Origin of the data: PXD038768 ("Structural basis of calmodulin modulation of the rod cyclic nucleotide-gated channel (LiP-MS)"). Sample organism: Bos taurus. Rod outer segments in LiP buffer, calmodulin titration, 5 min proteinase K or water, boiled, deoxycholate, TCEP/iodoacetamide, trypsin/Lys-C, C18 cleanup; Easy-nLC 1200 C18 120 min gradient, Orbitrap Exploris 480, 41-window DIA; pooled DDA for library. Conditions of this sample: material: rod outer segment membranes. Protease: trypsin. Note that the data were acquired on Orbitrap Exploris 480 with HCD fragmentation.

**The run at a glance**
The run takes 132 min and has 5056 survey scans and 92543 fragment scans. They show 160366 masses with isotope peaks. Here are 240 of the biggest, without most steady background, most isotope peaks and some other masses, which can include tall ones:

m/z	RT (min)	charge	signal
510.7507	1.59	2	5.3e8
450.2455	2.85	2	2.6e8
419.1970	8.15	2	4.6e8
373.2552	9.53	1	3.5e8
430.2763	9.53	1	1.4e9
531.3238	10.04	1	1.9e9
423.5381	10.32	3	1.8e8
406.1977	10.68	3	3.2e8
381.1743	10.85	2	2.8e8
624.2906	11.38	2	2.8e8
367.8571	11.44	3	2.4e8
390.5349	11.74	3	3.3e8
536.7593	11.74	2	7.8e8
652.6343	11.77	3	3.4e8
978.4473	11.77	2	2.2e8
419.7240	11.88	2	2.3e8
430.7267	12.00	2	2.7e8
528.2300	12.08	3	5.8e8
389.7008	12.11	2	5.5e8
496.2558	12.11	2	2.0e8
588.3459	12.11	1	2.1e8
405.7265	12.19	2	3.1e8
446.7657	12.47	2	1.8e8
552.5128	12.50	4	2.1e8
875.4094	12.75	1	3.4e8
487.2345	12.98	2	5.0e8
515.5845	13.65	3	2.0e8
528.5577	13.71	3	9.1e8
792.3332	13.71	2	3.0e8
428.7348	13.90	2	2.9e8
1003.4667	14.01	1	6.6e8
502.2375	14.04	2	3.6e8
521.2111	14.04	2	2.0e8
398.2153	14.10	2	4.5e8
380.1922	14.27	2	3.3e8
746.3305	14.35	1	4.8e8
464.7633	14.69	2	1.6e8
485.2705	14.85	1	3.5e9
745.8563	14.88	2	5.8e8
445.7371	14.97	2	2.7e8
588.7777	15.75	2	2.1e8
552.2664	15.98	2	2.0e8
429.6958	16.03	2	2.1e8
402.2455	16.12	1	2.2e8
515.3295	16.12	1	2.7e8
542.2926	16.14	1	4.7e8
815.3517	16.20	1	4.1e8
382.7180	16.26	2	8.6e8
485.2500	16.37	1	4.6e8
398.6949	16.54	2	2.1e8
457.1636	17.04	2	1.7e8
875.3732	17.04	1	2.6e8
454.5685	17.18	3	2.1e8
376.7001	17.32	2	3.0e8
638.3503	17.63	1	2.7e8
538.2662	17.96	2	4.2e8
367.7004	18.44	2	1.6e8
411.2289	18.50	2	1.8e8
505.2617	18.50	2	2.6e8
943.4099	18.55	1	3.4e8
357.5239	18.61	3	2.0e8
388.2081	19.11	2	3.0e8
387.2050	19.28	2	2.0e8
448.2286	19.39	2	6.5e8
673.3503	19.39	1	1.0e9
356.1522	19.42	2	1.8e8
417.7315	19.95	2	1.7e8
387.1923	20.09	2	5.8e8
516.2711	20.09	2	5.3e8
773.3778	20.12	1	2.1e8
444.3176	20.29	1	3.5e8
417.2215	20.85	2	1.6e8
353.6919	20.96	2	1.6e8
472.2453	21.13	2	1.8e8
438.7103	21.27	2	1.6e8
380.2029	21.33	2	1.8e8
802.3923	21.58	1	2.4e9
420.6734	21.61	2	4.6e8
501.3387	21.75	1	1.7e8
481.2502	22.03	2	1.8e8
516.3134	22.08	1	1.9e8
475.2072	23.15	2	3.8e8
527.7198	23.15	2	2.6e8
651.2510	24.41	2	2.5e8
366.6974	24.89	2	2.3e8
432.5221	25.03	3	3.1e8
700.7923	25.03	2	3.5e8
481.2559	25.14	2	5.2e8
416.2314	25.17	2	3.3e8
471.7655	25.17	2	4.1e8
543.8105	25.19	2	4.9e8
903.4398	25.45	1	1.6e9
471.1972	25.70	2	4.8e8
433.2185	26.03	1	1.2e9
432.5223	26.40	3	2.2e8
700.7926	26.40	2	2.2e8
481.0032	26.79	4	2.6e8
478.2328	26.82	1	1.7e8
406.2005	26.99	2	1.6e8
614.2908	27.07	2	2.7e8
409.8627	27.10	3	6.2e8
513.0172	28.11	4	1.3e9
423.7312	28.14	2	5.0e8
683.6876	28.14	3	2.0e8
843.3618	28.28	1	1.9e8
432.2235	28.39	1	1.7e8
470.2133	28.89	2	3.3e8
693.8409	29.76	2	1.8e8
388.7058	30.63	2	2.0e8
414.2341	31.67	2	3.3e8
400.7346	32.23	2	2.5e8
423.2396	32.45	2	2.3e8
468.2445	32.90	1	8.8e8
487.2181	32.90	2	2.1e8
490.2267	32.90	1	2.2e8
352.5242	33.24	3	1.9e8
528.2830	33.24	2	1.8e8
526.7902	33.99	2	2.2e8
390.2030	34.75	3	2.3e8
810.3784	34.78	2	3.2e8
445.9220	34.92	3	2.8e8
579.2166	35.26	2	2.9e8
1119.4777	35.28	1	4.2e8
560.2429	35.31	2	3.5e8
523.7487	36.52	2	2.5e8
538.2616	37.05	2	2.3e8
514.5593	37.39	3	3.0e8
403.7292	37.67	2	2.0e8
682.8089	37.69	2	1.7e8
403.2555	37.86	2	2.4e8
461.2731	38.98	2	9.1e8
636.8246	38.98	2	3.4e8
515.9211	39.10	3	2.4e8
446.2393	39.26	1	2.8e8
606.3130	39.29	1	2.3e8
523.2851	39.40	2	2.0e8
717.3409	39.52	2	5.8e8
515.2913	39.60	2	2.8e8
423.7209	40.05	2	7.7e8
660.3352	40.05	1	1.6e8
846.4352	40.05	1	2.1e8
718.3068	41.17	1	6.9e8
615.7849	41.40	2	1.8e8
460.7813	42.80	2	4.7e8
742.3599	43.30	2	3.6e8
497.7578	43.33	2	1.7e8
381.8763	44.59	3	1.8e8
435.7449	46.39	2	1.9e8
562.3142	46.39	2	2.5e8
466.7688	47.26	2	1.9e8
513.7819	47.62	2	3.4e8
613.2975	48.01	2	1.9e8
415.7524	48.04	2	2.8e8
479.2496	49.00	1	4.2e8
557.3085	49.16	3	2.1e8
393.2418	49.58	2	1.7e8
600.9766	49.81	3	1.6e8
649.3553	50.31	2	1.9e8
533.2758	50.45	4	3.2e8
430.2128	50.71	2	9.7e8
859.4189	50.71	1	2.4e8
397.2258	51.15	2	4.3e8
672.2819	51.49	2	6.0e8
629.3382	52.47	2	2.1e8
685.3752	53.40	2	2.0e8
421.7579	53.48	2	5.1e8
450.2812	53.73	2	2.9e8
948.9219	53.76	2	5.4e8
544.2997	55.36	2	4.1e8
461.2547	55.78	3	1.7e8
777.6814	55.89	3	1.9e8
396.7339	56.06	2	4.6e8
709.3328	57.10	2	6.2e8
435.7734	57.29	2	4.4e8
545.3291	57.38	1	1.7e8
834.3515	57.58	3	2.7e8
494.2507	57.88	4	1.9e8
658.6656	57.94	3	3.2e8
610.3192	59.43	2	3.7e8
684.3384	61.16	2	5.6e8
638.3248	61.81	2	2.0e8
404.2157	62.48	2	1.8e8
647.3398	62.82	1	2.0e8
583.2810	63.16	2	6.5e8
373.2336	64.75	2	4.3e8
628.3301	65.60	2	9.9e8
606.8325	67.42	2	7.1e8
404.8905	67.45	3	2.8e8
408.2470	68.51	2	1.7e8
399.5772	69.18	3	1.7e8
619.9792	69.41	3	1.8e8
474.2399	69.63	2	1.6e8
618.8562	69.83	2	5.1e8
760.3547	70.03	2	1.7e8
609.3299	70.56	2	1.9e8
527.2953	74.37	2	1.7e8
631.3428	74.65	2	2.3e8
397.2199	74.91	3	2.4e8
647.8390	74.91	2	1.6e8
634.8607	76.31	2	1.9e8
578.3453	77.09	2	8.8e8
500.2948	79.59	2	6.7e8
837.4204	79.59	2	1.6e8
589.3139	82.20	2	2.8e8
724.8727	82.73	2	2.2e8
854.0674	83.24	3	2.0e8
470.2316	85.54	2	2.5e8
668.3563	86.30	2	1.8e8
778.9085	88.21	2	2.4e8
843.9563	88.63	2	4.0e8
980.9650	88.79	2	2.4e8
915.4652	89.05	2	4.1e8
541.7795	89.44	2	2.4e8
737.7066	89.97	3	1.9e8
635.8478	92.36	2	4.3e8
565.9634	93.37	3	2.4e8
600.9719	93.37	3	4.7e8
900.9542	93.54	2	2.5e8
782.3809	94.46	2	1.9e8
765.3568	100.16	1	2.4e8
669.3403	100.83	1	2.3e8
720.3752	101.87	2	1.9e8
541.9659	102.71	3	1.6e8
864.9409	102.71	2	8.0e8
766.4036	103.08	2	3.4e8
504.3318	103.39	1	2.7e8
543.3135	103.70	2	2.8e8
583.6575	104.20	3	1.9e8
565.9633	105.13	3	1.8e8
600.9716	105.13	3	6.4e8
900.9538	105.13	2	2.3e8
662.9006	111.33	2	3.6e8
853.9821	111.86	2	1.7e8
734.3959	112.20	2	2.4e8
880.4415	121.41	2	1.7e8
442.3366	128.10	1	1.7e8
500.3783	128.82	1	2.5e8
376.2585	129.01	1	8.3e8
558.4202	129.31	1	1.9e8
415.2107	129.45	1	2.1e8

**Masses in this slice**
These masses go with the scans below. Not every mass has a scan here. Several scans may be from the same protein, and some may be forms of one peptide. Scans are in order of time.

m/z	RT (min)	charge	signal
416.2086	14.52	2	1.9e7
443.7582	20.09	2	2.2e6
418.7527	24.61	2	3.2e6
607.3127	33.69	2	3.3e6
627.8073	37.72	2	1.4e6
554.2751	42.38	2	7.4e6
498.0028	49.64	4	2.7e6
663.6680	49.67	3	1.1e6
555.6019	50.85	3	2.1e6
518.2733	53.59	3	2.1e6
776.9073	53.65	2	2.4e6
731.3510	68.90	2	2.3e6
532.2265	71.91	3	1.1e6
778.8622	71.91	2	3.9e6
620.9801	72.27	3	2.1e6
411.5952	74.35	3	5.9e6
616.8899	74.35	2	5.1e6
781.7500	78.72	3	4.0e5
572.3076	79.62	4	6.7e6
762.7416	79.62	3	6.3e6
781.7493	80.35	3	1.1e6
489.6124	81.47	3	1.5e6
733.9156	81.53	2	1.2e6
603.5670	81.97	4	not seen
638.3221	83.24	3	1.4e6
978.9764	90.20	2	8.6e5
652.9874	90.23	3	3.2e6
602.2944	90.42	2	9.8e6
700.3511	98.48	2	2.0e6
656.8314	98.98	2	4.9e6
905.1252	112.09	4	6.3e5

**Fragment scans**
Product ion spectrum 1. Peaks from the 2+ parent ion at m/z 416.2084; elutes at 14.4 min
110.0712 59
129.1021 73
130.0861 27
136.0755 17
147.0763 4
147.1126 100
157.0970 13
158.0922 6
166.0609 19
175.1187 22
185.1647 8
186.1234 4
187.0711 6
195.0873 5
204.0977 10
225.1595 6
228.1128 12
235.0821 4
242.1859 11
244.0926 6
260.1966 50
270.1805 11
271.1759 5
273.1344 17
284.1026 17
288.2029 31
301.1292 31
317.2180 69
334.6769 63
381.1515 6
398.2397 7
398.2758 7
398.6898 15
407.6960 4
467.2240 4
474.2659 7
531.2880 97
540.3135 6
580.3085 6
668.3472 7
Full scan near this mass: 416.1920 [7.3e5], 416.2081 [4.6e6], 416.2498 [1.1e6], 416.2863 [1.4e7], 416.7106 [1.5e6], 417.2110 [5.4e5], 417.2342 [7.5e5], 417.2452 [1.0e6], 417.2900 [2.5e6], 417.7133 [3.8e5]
Match: YHGGEIR [very strong]
Identified fragments:
mz,ion
110.0712,Imm-H
136.0755,Imm-Y
158.0922,y1-NH3
175.1187,y1
187.0711,internal GE
195.0873,internal HG
244.0926,internal GGE
271.1759,y2-NH3
273.1344,a2
288.2029,y2
301.1292,b2
334.6769,y6 2+
381.1515,internal HGGE
407.6960,p-NH3 2+
474.2659,y4
531.2880,y5
668.3472,y6

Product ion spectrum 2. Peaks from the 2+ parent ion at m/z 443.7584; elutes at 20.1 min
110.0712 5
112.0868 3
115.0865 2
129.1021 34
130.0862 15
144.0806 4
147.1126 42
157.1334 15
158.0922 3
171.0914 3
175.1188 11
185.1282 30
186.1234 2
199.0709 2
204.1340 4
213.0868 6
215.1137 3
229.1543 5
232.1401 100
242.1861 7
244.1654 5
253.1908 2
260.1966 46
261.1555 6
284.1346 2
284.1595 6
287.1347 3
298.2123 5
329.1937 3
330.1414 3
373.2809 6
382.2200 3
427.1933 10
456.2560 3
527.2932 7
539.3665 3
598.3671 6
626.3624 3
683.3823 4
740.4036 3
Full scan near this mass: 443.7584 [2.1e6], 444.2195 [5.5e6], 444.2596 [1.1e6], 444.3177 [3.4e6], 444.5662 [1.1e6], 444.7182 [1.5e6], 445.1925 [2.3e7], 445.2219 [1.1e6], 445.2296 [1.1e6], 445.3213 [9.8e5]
Match: RGIEAVGGK [very strong]
Identified fragments:
mz,ion
112.0868,Imm-R-NH3
129.1021,y1-H2O
130.0862,y1-NH3
147.1126,y1
186.1234,y2-H2O
204.1340,y2
261.1555,y3
456.2560,b4
527.2932,b5
598.3671,a6
626.3624,b6
683.3823,b7
740.4036,b8

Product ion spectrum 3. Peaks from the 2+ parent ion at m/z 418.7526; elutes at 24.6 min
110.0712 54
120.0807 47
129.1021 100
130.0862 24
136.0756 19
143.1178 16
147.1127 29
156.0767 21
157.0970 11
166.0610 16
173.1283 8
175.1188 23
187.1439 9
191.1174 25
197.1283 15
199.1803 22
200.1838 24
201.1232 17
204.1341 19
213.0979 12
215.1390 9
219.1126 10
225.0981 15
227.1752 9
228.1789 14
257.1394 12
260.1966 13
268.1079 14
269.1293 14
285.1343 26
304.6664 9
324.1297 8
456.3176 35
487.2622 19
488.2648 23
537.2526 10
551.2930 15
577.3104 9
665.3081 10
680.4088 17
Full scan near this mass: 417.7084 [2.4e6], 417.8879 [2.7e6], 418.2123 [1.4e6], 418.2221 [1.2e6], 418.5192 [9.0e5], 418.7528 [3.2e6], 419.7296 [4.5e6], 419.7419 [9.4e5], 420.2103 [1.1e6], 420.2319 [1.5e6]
Match: GVSHPVLK [strong]
Identified fragments:
mz,ion
110.0712,Imm-H
129.1021,a2
130.0862,y1-NH3
147.1127,y1
157.0970,b2
260.1966,y2
456.3176,y4
577.3104,b6
680.4088,y6

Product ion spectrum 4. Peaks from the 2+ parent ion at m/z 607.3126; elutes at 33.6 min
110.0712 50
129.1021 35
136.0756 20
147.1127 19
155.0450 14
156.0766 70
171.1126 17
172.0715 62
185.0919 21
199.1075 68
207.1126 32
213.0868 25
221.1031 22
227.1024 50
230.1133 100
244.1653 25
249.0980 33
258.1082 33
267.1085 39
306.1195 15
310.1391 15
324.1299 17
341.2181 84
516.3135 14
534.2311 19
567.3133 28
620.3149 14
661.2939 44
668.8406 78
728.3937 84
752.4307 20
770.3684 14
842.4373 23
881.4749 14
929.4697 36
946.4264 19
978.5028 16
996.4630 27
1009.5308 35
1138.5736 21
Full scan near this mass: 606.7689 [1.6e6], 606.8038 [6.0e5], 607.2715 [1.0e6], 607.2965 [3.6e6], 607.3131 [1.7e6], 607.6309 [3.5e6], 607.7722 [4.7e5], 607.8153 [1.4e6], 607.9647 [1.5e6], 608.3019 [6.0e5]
Match: GNLSNPDVQAAK [very strong]
Identified fragments:
mz,ion
129.1021,y1-H2O
147.1127,y1
155.0450,b2-NH3
172.0715,b2
516.3135,y5
728.3937,y7
842.4373,y8
929.4697,y9
1138.5736,y11-H2O

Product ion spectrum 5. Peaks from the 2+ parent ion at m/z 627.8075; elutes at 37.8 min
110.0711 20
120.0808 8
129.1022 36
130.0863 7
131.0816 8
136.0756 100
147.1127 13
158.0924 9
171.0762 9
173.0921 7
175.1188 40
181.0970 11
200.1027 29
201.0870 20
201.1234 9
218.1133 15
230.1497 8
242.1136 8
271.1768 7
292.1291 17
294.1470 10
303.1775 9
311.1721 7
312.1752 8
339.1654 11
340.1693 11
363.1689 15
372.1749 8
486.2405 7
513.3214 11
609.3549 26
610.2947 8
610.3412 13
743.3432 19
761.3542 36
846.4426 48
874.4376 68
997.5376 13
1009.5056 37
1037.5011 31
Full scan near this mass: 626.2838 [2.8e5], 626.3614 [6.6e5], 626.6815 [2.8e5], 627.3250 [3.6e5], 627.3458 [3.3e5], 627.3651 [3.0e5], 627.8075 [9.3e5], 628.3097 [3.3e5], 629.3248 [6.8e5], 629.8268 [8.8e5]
Match: RGSNATSSLYQA [strong]
Identified fragments:
mz,ion
136.0756,Imm-Y
173.0921,internal AT
200.1027,y2-H2O
201.0870,y2-NH3
201.1234,internal SL
218.1133,y2
292.1291,internal YQ
294.1470,b6 2+
363.1689,y3-H2O
372.1749,b8-H2O 2+
486.2405,b5
743.3432,b8-H2O
761.3542,b8
846.4426,a9
874.4376,b9
1009.5056,a10
1037.5011,b10

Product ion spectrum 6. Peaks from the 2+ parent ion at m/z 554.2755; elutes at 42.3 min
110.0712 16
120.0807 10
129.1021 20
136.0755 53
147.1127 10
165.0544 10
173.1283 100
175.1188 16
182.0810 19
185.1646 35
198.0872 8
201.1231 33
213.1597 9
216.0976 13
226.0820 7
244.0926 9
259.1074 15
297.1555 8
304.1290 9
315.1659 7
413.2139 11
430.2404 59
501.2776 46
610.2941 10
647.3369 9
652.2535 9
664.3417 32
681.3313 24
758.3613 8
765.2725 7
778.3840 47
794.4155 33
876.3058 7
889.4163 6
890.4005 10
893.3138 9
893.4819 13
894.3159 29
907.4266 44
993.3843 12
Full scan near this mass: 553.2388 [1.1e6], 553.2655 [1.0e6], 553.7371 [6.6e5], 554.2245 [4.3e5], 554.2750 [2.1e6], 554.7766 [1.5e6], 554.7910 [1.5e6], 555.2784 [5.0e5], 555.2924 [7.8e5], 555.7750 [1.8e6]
Match: SLENYAPASR [very strong]
Identified fragments:
mz,ion
136.0755,Imm-Y
173.1283,a2
175.1188,y1
201.1231,b2
216.0976,internal EN-CO
226.0820,internal EN-H2O
244.0926,internal EN
413.2139,y4-NH3
430.2404,y4
501.2776,y5
664.3417,y6
778.3840,y7
889.4163,y8-H2O
890.4005,y8-NH3
907.4266,y8

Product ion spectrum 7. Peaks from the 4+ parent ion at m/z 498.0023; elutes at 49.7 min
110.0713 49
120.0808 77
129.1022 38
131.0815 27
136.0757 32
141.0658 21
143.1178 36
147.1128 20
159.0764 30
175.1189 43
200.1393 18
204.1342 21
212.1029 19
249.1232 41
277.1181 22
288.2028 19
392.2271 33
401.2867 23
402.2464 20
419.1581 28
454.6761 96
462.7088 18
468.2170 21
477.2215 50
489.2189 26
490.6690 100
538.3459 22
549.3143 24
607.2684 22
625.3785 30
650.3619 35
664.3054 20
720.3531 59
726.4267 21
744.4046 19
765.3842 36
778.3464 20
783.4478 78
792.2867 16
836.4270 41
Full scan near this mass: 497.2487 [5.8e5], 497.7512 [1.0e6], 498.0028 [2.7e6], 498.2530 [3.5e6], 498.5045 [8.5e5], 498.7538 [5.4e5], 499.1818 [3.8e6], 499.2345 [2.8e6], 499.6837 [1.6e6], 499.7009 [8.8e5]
Match: AGSRYENSNNLGTSHLLR [very strong]
Identified fragments:
mz,ion
110.0713,Imm-H
136.0757,Imm-Y
175.1189,y1
288.2028,y2
392.2271,y7 2+
401.2867,y3
538.3459,y4
625.3785,y5
664.3054,b6
726.4267,y6
778.3464,b7
783.4478,y7

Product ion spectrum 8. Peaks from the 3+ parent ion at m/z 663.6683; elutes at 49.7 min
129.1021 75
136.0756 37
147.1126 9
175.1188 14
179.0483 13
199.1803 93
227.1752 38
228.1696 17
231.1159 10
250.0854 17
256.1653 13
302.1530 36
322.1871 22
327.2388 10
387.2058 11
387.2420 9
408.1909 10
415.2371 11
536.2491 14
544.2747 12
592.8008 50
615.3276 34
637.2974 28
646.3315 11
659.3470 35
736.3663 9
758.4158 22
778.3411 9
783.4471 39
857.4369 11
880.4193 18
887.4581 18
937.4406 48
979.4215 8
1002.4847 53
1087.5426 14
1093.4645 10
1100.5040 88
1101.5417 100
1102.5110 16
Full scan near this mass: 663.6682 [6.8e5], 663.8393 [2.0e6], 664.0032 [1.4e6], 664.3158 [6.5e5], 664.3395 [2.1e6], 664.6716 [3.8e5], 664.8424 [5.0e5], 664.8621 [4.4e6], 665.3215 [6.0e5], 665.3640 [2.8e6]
The same neutral mass as scan 7, at another charge and at about the same time. The peaks in common include that scan's b7, y1 and y7.
Match: AGSRYENSNNLGTSHLLR [strong]
Identified fragments:
mz,ion
136.0756,Imm-Y
175.1188,y1
778.3411,b7
783.4471,y7
887.4581,y15 2+
979.4215,b9
1093.4645,b10
Likely also present: IIYGGSVTGATC(cam)K (2+, m/z 663.84): y1 147.1126, b2 227.1752, y3 408.1909, y5 536.2491, y6 637.2974, y7 736.3663, y9 880.4193, y10 937.4406, y11 1100.5040

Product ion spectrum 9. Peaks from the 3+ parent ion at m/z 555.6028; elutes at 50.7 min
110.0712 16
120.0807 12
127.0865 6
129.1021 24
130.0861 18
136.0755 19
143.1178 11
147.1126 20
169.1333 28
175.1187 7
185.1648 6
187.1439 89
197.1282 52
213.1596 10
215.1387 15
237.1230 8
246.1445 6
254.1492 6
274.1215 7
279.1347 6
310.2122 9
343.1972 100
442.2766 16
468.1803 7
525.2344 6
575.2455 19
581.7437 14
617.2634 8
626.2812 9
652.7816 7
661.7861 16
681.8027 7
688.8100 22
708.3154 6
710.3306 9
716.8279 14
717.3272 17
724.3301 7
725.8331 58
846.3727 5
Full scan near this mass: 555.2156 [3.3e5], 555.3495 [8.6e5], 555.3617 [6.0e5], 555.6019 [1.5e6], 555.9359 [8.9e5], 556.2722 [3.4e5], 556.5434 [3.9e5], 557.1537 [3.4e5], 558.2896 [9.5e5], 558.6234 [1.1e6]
Match: TIAQGNLSNPDVQAAK and a calcium ion in place of two protons (+37.947 Da), position not fixed by the fragments [very weak]
Identified fragments:
mz,ion
129.1021,y1-H2O
130.0861,y1-NH3
147.1126,y1
187.1439,a2
197.1282,b2-H2O
215.1387,b2
626.2812,y12 2+
681.8027,y13-NH3 2+
716.8279,y14-H2O 2+
717.3272,y14-NH3 2+
725.8331,y14 2+

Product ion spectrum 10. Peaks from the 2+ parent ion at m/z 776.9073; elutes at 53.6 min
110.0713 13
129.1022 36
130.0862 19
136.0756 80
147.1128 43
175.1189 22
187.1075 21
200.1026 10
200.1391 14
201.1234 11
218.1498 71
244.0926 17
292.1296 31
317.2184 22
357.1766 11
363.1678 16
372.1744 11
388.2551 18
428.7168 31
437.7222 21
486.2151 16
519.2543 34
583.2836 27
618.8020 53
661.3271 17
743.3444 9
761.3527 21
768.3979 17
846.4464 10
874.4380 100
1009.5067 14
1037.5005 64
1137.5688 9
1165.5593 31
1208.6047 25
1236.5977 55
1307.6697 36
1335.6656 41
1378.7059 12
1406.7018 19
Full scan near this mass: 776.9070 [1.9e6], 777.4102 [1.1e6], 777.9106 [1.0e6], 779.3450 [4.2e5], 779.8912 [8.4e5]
Against scan 5, the neutral mass is about 298.20 Da heavier. The peaks in common include scan 5's b8, b9 and b10.
Match: RGSNATSSLYQAVAK [very strong]
Identified fragments:
mz,ion
129.1022,y1-H2O
130.0862,y1-NH3
136.0756,Imm-Y
147.1128,y1
200.1026,internal QA
200.1391,y2-H2O
201.1234,y2-NH3
218.1498,y2
292.1296,internal YQ
317.2184,y3
363.1678,internal YQA
372.1744,b8-H2O 2+
388.2551,y4
428.7168,b9-H2O 2+
437.7222,b9 2+
519.2543,b10 2+
583.2836,b11 2+
618.8020,b12 2+
743.3444,b8-H2O
761.3527,b8
768.3979,p-NH3 2+
846.4464,a9
874.4380,b9
1009.5067,a10
1037.5005,b10
1137.5688,a11
1165.5593,b11
1208.6047,a12
1236.5977,b12
1307.6697,a13
1335.6656,b13
1378.7059,y14-H2O
1406.7018,b14

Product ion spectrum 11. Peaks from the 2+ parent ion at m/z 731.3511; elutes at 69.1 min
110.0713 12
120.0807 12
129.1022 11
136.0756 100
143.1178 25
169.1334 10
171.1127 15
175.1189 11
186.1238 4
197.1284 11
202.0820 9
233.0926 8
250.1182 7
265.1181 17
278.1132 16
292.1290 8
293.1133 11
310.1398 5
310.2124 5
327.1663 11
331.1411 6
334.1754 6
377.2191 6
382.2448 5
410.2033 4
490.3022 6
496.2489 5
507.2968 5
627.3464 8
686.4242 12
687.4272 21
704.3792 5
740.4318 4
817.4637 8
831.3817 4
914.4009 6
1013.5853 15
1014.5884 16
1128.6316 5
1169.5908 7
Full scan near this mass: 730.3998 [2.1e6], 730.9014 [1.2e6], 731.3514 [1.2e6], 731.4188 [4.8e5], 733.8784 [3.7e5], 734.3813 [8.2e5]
Match: YENSNNLGTSHLL [moderate]
Identified fragments:
mz,ion
110.0713,Imm-H
136.0756,Imm-Y
265.1181,a2
293.1133,b2
382.2448,y3
627.3464,y6
740.4318,y7
1169.5908,y11

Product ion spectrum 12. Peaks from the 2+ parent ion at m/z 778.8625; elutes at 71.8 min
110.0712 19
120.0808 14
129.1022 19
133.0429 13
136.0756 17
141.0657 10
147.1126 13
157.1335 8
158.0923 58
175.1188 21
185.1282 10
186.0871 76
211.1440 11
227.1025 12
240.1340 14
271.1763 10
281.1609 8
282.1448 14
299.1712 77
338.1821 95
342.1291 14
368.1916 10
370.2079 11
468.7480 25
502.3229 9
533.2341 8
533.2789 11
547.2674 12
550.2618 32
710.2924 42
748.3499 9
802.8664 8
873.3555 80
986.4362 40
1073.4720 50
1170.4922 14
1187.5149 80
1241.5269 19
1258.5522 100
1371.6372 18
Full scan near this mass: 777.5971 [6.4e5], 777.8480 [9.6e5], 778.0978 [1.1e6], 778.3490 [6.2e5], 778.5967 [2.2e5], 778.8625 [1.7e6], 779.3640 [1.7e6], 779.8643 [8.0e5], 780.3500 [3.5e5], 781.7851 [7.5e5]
Match: NALANSLYC(cam)PDYR [very strong]
Identified fragments:
mz,ion
133.0429,Imm-C(cam)
136.0756,Imm-Y
157.1335,internal AL-CO
158.0923,a2
175.1188,y1
185.1282,internal AL
186.0871,b2
271.1763,a3
281.1609,b3-H2O
282.1448,b3-NH3
299.1712,b3
338.1821,y2
370.2079,b4
533.2341,y4-NH3
550.2618,y4
710.2924,y5
873.3555,y6
986.4362,y7
1073.4720,y8
1170.4922,y9-NH3
1187.5149,y9
1241.5269,y10-NH3
1258.5522,y10
1371.6372,y11

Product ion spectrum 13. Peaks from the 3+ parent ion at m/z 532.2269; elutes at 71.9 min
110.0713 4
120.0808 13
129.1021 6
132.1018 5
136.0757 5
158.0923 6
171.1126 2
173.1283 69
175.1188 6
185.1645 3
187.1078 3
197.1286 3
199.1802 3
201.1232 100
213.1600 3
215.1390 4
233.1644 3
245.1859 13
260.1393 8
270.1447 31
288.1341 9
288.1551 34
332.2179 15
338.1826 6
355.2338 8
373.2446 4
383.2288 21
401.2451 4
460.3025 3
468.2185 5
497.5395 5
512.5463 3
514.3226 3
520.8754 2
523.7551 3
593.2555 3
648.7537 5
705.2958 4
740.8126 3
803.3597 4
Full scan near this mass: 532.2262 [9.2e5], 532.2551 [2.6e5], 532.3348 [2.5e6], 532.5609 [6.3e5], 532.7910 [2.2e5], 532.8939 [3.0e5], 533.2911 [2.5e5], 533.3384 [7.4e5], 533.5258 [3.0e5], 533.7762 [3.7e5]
Match: NALANSLYC(cam)PDYR, carrying a calcium ion in place of two protons (+37.947 Da) at an undetermined site [weak]
Identified fragments:
mz,ion
136.0757,Imm-Y
158.0923,a2
175.1188,y1
338.1826,y2
648.7537,y10 2+
705.2958,y11 2+
740.8126,y12 2+

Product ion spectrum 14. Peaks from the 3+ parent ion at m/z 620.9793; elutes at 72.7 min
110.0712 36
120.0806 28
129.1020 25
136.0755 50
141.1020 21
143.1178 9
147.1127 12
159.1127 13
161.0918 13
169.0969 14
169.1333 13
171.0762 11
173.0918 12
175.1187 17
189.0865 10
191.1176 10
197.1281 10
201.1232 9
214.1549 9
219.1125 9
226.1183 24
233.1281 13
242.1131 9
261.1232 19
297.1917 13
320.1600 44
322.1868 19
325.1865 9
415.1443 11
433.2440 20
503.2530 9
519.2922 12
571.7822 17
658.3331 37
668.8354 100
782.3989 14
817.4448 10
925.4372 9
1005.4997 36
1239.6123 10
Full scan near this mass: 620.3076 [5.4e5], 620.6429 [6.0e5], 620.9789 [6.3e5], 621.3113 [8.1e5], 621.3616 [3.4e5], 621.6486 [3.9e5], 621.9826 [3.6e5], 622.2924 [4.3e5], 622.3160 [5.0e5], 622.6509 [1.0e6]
Match: EAPAGVPPHPQDLEFTR [strong]
Identified fragments:
mz,ion
110.0712,Imm-H
120.0806,Imm-F
173.0918,a2
175.1187,y1
226.1183,internal PAG
325.1865,internal PAGV
503.2530,y8 2+
519.2922,internal PAGVPP
571.7822,y9 2+
668.8354,y11 2+
782.3989,y14 2+
1005.4997,y8
1239.6123,y10

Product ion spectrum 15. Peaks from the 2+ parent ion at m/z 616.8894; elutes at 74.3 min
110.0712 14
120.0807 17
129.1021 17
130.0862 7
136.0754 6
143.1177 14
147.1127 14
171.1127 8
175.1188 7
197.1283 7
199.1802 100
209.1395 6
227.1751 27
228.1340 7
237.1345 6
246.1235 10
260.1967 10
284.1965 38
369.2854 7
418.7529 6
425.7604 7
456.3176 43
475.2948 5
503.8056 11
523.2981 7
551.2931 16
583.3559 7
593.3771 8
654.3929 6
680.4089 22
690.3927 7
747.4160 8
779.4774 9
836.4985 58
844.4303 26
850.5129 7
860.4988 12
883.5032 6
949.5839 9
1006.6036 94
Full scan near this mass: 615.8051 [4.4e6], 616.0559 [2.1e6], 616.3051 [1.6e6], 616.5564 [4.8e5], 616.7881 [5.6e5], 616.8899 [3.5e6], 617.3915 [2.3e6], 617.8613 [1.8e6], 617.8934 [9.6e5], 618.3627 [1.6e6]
Relative to scan 3, the neutral mass is about 396.27 Da heavier. The peaks in common include that scan's y1, y2, y4 and y6.
Match: LIGLGVSHPVLK [very strong]
Identified fragments:
mz,ion
110.0712,Imm-H
129.1021,y1-H2O
130.0862,y1-NH3
143.1177,internal IG-CO
147.1127,y1
171.1127,internal IG
197.1283,internal PV
199.1802,a2
227.1751,b2
228.1340,internal GLG
260.1967,y2
284.1965,b3
418.7529,y8 2+
456.3176,y4
475.2948,y9 2+
503.8056,y10 2+
593.3771,y5
680.4089,y6
779.4774,y7
836.4985,y8
949.5839,y9
1006.6036,y10

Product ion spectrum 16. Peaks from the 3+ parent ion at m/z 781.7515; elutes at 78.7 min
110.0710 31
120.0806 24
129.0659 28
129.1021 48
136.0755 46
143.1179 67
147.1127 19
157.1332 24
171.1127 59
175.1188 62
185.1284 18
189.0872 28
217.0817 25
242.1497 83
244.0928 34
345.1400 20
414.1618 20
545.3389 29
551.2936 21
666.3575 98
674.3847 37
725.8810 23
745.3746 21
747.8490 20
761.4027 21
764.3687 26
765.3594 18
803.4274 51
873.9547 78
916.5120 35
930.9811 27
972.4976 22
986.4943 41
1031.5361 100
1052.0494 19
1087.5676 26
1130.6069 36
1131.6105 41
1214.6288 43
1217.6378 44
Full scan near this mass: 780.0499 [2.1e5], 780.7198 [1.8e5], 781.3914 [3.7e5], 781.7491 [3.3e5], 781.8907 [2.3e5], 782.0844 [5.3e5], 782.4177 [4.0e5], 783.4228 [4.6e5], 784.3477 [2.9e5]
Match: AVALQNPQAHVIENLH(cam)AAAYR [strong]
Identified fragments:
mz,ion
110.0710,Imm-H
136.0755,Imm-Y
143.1179,a2
157.1332,internal AL-CO
171.1127,b2
175.1188,y1
185.1284,internal AL
242.1497,b3
244.0928,internal EN
551.2936,y5
725.8810,y12 2+
745.3746,y6
761.4027,y13 2+
873.9547,y15 2+
930.9811,y16 2+
972.4976,y8
986.4943,y17-NH3 2+
1214.6288,y10

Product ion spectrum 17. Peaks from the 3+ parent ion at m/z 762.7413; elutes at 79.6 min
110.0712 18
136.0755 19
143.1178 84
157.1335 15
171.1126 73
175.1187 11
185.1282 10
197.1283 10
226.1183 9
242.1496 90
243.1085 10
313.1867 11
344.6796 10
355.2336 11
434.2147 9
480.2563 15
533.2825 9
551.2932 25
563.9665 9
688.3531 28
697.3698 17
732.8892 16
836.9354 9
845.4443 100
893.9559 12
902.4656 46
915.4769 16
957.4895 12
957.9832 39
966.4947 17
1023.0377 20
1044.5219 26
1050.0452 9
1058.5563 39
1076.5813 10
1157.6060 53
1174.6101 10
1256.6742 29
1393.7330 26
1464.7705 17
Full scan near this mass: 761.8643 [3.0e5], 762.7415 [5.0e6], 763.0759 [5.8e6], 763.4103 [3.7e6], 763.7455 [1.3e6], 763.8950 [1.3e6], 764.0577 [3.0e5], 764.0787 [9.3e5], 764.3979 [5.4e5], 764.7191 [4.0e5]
Against scan 16, the neutral mass is about 57.03 Da lighter. Recurring here: that scan's b2, b3, y1 and y5. Moved by the same mass, divided by the ion's charge: that scan's y6 to 688.3531, y8 to 915.4769, y10 to 1157.6060, y12 2+ to 697.3698, y13 2+ to 732.8892.
Match: AVALQNPQAHVIENLHAAAYR [very strong]
Identified fragments:
mz,ion
110.0712,Imm-H
136.0755,Imm-Y
143.1178,a2
157.1335,internal AL-CO
171.1126,b2
175.1187,y1
185.1282,internal AL
226.1183,internal PQ
242.1496,b3
243.1085,internal QN
313.1867,internal ALQ
344.6796,y6 2+
355.2336,b4
434.2147,internal PQAH
480.2563,y4
533.2825,internal PQAHV
551.2932,y5
688.3531,y6
697.3698,y12 2+
732.8892,y13 2+
836.9354,y15-NH3 2+
845.4443,y15 2+
893.9559,y16-NH3 2+
902.4656,y16 2+
915.4769,y8
957.4895,y17-H2O 2+
957.9832,y17-NH3 2+
966.4947,y17 2+
1023.0377,y18 2+
1044.5219,y9
1050.0452,y19-NH3 2+
1058.5563,y19 2+
1157.6060,y10
1256.6742,y11
1393.7330,y12
1464.7705,y13

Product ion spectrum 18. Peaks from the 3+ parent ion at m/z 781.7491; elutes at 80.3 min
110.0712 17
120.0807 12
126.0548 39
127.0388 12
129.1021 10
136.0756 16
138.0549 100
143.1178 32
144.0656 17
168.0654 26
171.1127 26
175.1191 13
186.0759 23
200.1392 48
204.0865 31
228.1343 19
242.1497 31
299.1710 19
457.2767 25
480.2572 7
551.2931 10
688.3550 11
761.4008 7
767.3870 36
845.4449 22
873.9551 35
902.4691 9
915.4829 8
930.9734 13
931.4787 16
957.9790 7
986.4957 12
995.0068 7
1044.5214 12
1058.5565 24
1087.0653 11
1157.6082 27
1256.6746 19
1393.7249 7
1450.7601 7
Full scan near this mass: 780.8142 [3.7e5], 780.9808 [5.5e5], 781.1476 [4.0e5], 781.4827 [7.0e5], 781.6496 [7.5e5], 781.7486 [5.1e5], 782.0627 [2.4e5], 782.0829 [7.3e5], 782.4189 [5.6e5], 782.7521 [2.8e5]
Same precursor as scan 16, but 2 min later. A modification may sit on another residue here, which would move the fragments between the two sites. Recurring here: scan 16's b2, b3, y1, y5, y13 2+, y15 2+ and y16 2+.
Match: AVALQNPQAH(cam)VIENLHAAAYR [moderate]
Identified fragments:
mz,ion
110.0712,Imm-H
136.0756,Imm-Y
143.1178,a2
171.1127,b2
175.1191,y1
242.1497,b3
480.2572,y4
551.2931,y5
688.3550,y6
761.4008,y13 2+
873.9551,y15 2+
915.4829,y8
930.9734,y16 2+
931.4787,y16 2+ M+1
986.4957,y17-NH3 2+
995.0068,y17 2+
1044.5214,y9
1087.0653,y19 2+
1157.6082,y10
1256.6746,y11
1450.7601,y12

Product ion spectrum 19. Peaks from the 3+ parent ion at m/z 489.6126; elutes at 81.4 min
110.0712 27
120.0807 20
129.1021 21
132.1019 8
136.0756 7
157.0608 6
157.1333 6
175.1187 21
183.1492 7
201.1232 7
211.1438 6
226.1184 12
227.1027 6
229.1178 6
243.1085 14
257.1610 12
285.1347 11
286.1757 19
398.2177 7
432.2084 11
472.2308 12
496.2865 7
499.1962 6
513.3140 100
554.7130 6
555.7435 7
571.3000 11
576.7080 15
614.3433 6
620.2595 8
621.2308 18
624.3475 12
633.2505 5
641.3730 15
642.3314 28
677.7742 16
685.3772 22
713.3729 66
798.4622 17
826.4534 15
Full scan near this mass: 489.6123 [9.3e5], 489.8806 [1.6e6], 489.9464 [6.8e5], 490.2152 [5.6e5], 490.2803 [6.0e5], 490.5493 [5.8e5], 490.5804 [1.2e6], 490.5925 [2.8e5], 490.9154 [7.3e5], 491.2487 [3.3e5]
Match: RWEVAALQPQLR [very strong]
Identified fragments:
mz,ion
175.1187,y1
201.1232,internal EV-CO
226.1184,internal QP
229.1178,internal EV
257.1610,y4 2+
472.2308,b3
496.2865,y4-NH3
513.3140,y4
571.3000,b4
614.3433,a5
624.3475,y5-NH3
641.3730,y5
642.3314,b5
685.3772,a6
713.3729,b6
798.4622,a7
826.4534,b7

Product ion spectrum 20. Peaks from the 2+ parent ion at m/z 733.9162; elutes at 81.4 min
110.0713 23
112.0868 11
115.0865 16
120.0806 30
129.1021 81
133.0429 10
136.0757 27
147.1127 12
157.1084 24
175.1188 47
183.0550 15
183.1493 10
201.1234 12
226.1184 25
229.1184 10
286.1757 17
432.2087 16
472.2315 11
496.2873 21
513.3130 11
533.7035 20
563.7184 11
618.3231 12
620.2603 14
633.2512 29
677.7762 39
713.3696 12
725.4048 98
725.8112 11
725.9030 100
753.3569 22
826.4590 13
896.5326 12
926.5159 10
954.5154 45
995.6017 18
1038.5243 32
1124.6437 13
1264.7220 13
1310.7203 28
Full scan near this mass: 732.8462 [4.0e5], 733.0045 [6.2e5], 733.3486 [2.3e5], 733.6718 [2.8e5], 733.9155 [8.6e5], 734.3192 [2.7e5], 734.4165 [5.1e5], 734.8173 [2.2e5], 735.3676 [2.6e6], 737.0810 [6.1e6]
The same neutral mass as scan 19, at another charge and at about the same time. Recurring here: scan 19's b3, b6, b7, y1 and y4.
Match: RWEVAALQPQLR [very strong]
Identified fragments:
mz,ion
112.0868,Imm-R-NH3
157.1084,y1-H2O
175.1188,y1
472.2315,b3
496.2873,y4-NH3
513.3130,y4
713.3696,b6
725.4048,p-NH3 2+
725.9030,p-NH3 2+ M+1
826.4590,b7
896.5326,y8
926.5159,a8
954.5154,b8
995.6017,y9
1124.6437,y10
1310.7203,y11

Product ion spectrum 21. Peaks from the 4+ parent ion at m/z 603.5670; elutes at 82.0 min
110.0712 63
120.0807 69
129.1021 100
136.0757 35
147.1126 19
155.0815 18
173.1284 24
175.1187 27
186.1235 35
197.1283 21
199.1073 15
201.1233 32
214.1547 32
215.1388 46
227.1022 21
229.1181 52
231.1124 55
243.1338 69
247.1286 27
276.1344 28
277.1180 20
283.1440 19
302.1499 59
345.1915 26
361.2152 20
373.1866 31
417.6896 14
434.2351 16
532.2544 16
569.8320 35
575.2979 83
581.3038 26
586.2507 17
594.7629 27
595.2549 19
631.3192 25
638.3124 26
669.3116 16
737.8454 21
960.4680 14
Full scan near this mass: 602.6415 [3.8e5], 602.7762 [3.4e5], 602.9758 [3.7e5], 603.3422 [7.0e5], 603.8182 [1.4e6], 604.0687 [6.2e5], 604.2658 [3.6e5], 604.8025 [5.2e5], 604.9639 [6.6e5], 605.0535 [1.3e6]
Match: IGKVTPVELHDYVQNHFTSAR [strong]
Identified fragments:
mz,ion
110.0712,Imm-H
120.0807,Imm-F
136.0757,Imm-Y
175.1187,y1
434.2351,y4
575.2979,y20 4+
581.3038,y5
638.3124,y16 3+
669.3116,y11 2+
737.8454,y12 2+
960.4680,y8

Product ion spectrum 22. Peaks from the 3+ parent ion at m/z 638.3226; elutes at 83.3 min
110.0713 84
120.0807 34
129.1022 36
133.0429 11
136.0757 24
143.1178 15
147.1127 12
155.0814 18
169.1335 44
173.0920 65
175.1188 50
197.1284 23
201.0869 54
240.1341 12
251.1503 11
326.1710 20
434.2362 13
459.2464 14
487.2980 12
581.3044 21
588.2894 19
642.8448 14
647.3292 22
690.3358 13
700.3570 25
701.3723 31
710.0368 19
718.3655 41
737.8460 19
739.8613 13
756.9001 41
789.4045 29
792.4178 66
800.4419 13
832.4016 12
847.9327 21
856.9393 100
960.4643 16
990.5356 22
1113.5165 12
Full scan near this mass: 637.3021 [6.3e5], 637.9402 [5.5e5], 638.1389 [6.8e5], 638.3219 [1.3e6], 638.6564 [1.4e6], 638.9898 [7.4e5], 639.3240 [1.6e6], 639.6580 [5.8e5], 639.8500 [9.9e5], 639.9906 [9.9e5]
Compared with scan 21, this peptide measures about 498.29 Da lighter. Recurring here: that scan's y1, y4, y5, y8 and y12 2+.
Match: PVELHDYVQNHFTSAR [strong]
Identified fragments:
mz,ion
110.0713,Imm-H
120.0807,Imm-F
136.0757,Imm-Y
169.1335,a2
175.1188,y1
197.1284,b2
326.1710,b3
434.2362,y4
581.3044,y5
700.3570,y6-H2O
718.3655,y6
737.8460,y12 2+
832.4016,y7
960.4643,y8

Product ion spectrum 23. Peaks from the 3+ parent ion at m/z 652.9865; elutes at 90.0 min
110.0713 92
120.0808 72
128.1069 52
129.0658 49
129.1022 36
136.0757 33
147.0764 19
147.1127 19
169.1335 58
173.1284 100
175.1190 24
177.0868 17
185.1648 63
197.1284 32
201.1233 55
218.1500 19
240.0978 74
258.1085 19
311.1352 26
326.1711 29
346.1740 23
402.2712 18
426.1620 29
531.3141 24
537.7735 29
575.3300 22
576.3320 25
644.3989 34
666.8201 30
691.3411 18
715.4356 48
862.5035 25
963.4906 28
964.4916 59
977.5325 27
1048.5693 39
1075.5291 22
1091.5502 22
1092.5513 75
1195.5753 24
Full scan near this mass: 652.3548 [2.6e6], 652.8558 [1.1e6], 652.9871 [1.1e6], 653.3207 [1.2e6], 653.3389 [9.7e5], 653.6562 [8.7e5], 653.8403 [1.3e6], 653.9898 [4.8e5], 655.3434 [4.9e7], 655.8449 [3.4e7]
Match: none found

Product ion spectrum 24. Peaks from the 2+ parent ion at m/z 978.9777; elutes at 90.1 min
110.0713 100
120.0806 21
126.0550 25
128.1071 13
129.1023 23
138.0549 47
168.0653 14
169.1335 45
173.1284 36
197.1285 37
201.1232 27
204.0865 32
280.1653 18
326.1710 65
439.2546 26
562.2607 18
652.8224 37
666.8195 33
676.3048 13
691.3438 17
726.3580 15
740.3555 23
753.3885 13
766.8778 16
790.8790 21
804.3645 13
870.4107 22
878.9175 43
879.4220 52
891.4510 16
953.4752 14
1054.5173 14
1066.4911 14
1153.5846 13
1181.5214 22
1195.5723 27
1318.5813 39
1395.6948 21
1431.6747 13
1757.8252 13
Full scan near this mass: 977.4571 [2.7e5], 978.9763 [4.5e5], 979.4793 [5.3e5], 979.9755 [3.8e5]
Match: VTPVELHDYVQNHFTSA [very strong]
Identified fragments:
mz,ion
110.0713,Imm-H
120.0806,Imm-F
169.1335,internal PV-CO
173.1284,a2
197.1285,internal PV
201.1232,b2
280.1653,b3-H2O
326.1710,internal PVE
439.2546,internal PVEL
562.2607,y5
676.3048,y6
691.3438,internal PVELHD
766.8778,b13 2+
804.3645,y7
870.4107,y15-NH3 2+
878.9175,y15 2+
879.4220,y15 2+ M+1
891.4510,b8
1054.5173,b9
1066.4911,y9
1153.5846,b10
1181.5214,y10
1318.5813,y11
1395.6948,b12
1431.6747,y12

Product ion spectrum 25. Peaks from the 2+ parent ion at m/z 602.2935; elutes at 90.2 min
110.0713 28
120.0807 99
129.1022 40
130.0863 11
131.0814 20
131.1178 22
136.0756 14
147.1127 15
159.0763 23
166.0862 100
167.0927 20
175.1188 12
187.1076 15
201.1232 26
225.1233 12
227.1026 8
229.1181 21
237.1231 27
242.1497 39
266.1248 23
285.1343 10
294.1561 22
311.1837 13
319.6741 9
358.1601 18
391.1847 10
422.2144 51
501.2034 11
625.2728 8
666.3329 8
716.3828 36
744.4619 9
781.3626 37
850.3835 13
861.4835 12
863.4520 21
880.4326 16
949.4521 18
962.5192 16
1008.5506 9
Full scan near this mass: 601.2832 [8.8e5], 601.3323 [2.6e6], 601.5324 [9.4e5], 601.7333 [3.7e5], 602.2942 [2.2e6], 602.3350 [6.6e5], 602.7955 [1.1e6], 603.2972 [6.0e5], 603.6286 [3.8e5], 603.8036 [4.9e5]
Match: GVHQPFDVSAF [very strong]
Identified fragments:
mz,ion
110.0713,Imm-H
120.0807,Imm-F
129.1022,a2
131.0814,internal SA-CO
159.0763,internal SA
166.0862,y1
187.1076,internal VS
237.1231,y2
266.1248,internal HQ
294.1561,b3
391.1847,b7 2+
422.2144,b4
666.3329,b6
781.3626,b7
880.4326,b8
949.4521,b9-H2O

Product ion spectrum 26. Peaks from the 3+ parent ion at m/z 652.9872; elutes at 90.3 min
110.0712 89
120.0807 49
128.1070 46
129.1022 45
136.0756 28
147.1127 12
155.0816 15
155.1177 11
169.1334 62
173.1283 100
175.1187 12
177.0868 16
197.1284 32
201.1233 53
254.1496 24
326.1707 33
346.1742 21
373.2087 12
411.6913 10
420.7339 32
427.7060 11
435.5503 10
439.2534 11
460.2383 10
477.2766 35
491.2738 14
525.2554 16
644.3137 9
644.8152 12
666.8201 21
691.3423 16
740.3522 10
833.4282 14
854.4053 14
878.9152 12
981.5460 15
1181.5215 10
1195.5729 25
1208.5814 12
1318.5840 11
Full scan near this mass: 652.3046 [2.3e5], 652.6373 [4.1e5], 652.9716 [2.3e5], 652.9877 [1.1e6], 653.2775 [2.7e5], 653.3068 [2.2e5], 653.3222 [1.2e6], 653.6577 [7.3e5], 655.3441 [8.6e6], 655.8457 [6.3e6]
Same neutral mass as scan 24, in a different charge state and at about the same time. The peaks in common include that scan's b2, y10, y11 and y15 2+.
Match: VTPVELHDYVQNHFTSA [moderate]
Identified fragments:
mz,ion
110.0712,Imm-H
120.0807,Imm-F
136.0756,Imm-Y
173.1283,a2
177.0868,y2
201.1233,b2
326.1707,internal PVE
439.2534,internal PVEL
691.3423,internal PVELHD
878.9152,y15 2+
1181.5215,y10
1318.5840,y11

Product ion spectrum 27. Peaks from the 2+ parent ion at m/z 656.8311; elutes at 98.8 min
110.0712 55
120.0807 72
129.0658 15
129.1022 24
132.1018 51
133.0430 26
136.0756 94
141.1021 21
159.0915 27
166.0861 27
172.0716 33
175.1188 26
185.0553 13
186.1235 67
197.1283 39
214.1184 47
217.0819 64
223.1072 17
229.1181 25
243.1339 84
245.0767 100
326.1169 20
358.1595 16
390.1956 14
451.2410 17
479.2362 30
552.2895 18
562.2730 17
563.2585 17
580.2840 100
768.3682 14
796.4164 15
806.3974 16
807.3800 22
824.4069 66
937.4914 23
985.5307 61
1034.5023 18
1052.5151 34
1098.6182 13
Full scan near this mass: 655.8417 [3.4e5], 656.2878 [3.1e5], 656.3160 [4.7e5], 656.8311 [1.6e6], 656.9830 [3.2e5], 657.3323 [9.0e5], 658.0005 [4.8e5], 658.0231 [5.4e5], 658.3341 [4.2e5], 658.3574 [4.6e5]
Match: GNLGHTPFIDEL [very strong]
Identified fragments:
mz,ion
110.0712,Imm-H
120.0807,Imm-F
132.1018,y1
172.0716,b2
217.0819,internal DE-CO
229.1181,internal ID
243.1339,y2-H2O
245.0767,internal DE
358.1595,y3-H2O
451.2410,a5
479.2362,b5
552.2895,a6
562.2730,b6-H2O
563.2585,b6-NH3
580.2840,b6
806.3974,b8-H2O
807.3800,b8-NH3
824.4069,b8
937.4914,b9
1034.5023,b10-H2O
1052.5151,b10

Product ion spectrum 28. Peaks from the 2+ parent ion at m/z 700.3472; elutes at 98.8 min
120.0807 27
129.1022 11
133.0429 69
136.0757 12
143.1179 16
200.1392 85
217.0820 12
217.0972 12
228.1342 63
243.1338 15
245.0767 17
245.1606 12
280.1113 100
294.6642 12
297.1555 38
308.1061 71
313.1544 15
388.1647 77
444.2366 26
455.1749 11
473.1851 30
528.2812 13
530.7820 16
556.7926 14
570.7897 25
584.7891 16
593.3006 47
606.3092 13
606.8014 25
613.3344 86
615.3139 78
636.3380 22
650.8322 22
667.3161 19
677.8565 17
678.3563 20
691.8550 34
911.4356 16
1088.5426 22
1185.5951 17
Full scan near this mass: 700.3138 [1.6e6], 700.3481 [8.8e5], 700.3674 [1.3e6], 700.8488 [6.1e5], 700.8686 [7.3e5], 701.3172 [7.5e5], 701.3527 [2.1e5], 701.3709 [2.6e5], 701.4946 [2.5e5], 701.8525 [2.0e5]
Match: SGNLGHTPFIDEL [weak]
Identified fragments:
mz,ion
120.0807,Imm-F
243.1338,y2-H2O
667.3161,b7
911.4356,b9

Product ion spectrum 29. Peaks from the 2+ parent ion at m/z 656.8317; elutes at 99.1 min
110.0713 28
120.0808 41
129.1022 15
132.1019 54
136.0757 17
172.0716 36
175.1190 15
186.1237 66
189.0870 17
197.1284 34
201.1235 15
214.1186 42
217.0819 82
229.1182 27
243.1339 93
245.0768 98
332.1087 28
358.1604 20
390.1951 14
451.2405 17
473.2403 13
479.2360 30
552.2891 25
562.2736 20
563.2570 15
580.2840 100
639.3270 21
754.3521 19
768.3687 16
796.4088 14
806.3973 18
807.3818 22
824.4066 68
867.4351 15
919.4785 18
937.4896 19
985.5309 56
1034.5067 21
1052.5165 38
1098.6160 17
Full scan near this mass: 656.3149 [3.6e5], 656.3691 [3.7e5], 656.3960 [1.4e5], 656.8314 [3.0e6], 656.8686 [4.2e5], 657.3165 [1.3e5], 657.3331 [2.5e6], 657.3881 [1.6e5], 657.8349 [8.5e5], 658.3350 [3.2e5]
Same precursor as scan 27 and at about the same time. Shared peaks include scan 27's b2, b5, b6, b8, b9, b10 and y1.
Match: GNLGHTPFIDEL [very strong]
Identified fragments:
mz,ion
110.0713,Imm-H
120.0808,Imm-F
132.1019,y1
172.0716,b2
201.1235,internal ID-CO
217.0819,internal DE-CO
229.1182,internal ID
243.1339,y2-H2O
245.0768,internal DE
358.1604,y3-H2O
451.2405,a5
473.2403,internal PFID
479.2360,b5
552.2891,a6
562.2736,b6-H2O
563.2570,b6-NH3
580.2840,b6
796.4088,a8
806.3973,b8-H2O
807.3818,b8-NH3
824.4066,b8
919.4785,b9-H2O
937.4896,b9
1034.5067,b10-H2O
1052.5165,b10

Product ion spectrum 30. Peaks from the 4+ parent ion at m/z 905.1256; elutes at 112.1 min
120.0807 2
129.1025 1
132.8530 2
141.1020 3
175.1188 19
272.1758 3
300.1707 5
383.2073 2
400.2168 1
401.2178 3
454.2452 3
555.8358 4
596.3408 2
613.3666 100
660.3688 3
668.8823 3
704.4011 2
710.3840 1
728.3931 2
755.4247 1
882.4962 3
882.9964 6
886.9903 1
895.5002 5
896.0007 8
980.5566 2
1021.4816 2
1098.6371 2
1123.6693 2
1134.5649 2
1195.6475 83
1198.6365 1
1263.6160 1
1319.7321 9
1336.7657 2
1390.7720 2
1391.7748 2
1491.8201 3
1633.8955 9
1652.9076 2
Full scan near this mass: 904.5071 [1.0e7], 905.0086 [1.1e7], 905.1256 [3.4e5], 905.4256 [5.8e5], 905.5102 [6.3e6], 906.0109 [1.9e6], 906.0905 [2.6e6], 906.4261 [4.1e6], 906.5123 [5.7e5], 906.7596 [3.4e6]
Match: unidentified

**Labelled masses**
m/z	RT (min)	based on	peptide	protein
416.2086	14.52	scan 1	YHGGEIR	UQCRC2
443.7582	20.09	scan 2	RGIEAVGGK	UQCRC2
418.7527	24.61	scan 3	GVSHPVLK	UQCRC2
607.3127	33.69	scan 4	GNLSNPDVQAAK	UQCRC2
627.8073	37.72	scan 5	RGSNATSSLYQA	UQCRC2
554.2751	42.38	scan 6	SLENYAPASR	UQCRC2
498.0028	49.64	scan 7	AGSRYENSNNLGTSHLLR	UQCRC2
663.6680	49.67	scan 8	AGSRYENSNNLGTSHLLR	UQCRC2
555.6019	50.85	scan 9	TIAQGNLSNPDVQAAK + a calcium ion in place of two protons (+37.947 Da) (site open) (only a guess)	UQCRC2, if the peptide is right
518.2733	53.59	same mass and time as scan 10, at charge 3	RGSNATSSLYQAVAK	UQCRC2
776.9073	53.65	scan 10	RGSNATSSLYQAVAK	UQCRC2
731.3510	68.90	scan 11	YENSNNLGTSHLL (uncertain)	UQCRC2, if the peptide is right
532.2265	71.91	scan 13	NALANSLYC(cam)PDYR plus a calcium ion in place of two protons (+37.947 Da), site not determined (only a guess)	UQCRC2, if the peptide is right
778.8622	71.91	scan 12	NALANSLYC(cam)PDYR	UQCRC2
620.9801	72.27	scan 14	EAPAGVPPHPQDLEFTR	UQCRC2
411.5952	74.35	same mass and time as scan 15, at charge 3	LIGLGVSHPVLK	UQCRC2
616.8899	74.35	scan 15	LIGLGVSHPVLK	UQCRC2
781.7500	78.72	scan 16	AVALQNPQAHVIENLH(cam)AAAYR	UQCRC2
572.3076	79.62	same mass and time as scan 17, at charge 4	AVALQNPQAHVIENLHAAAYR	UQCRC2
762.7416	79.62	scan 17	AVALQNPQAHVIENLHAAAYR	UQCRC2
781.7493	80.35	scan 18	AVALQNPQAH(cam)VIENLHAAAYR (uncertain)	UQCRC2, if the peptide is right
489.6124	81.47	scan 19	RWEVAALQPQLR	UQCRC2
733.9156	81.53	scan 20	RWEVAALQPQLR	UQCRC2
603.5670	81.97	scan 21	IGKVTPVELHDYVQNHFTSAR	UQCRC2
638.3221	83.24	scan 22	PVELHDYVQNHFTSAR	UQCRC2
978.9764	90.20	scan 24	VTPVELHDYVQNHFTSA	UQCRC2
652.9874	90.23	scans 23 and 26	VTPVELHDYVQNHFTSA (uncertain)	UQCRC2, if the peptide is right
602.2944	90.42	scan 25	GVHQPFDVSAF	UQCRC2
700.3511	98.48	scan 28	SGNLGHTPFIDEL (uncertain)	UQCRC2, if the peptide is right
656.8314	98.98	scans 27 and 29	GNLGHTPFIDEL	UQCRC2
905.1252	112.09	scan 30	unassigned	-

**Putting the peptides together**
- Scans 1, 2, 3, 4, 5, 6, 7, 8, 10, 12, 14, 15, 16, 17, 19, 20, 21, 22, 24, 25, 27 and 29: 18 peptides of Cytochrome b-c1 complex subunit 2, mitochondrial (UQCRC2, P23004). These scans cover residues 26-42, 51-60, 67-84, 101-109, 148-159, 163-217, 220-231, 253-259, 301-326, 364-375 and 442-453 of its 453 residues. Scans 9, 11, 13, 18, 26 and 28 may belong here too.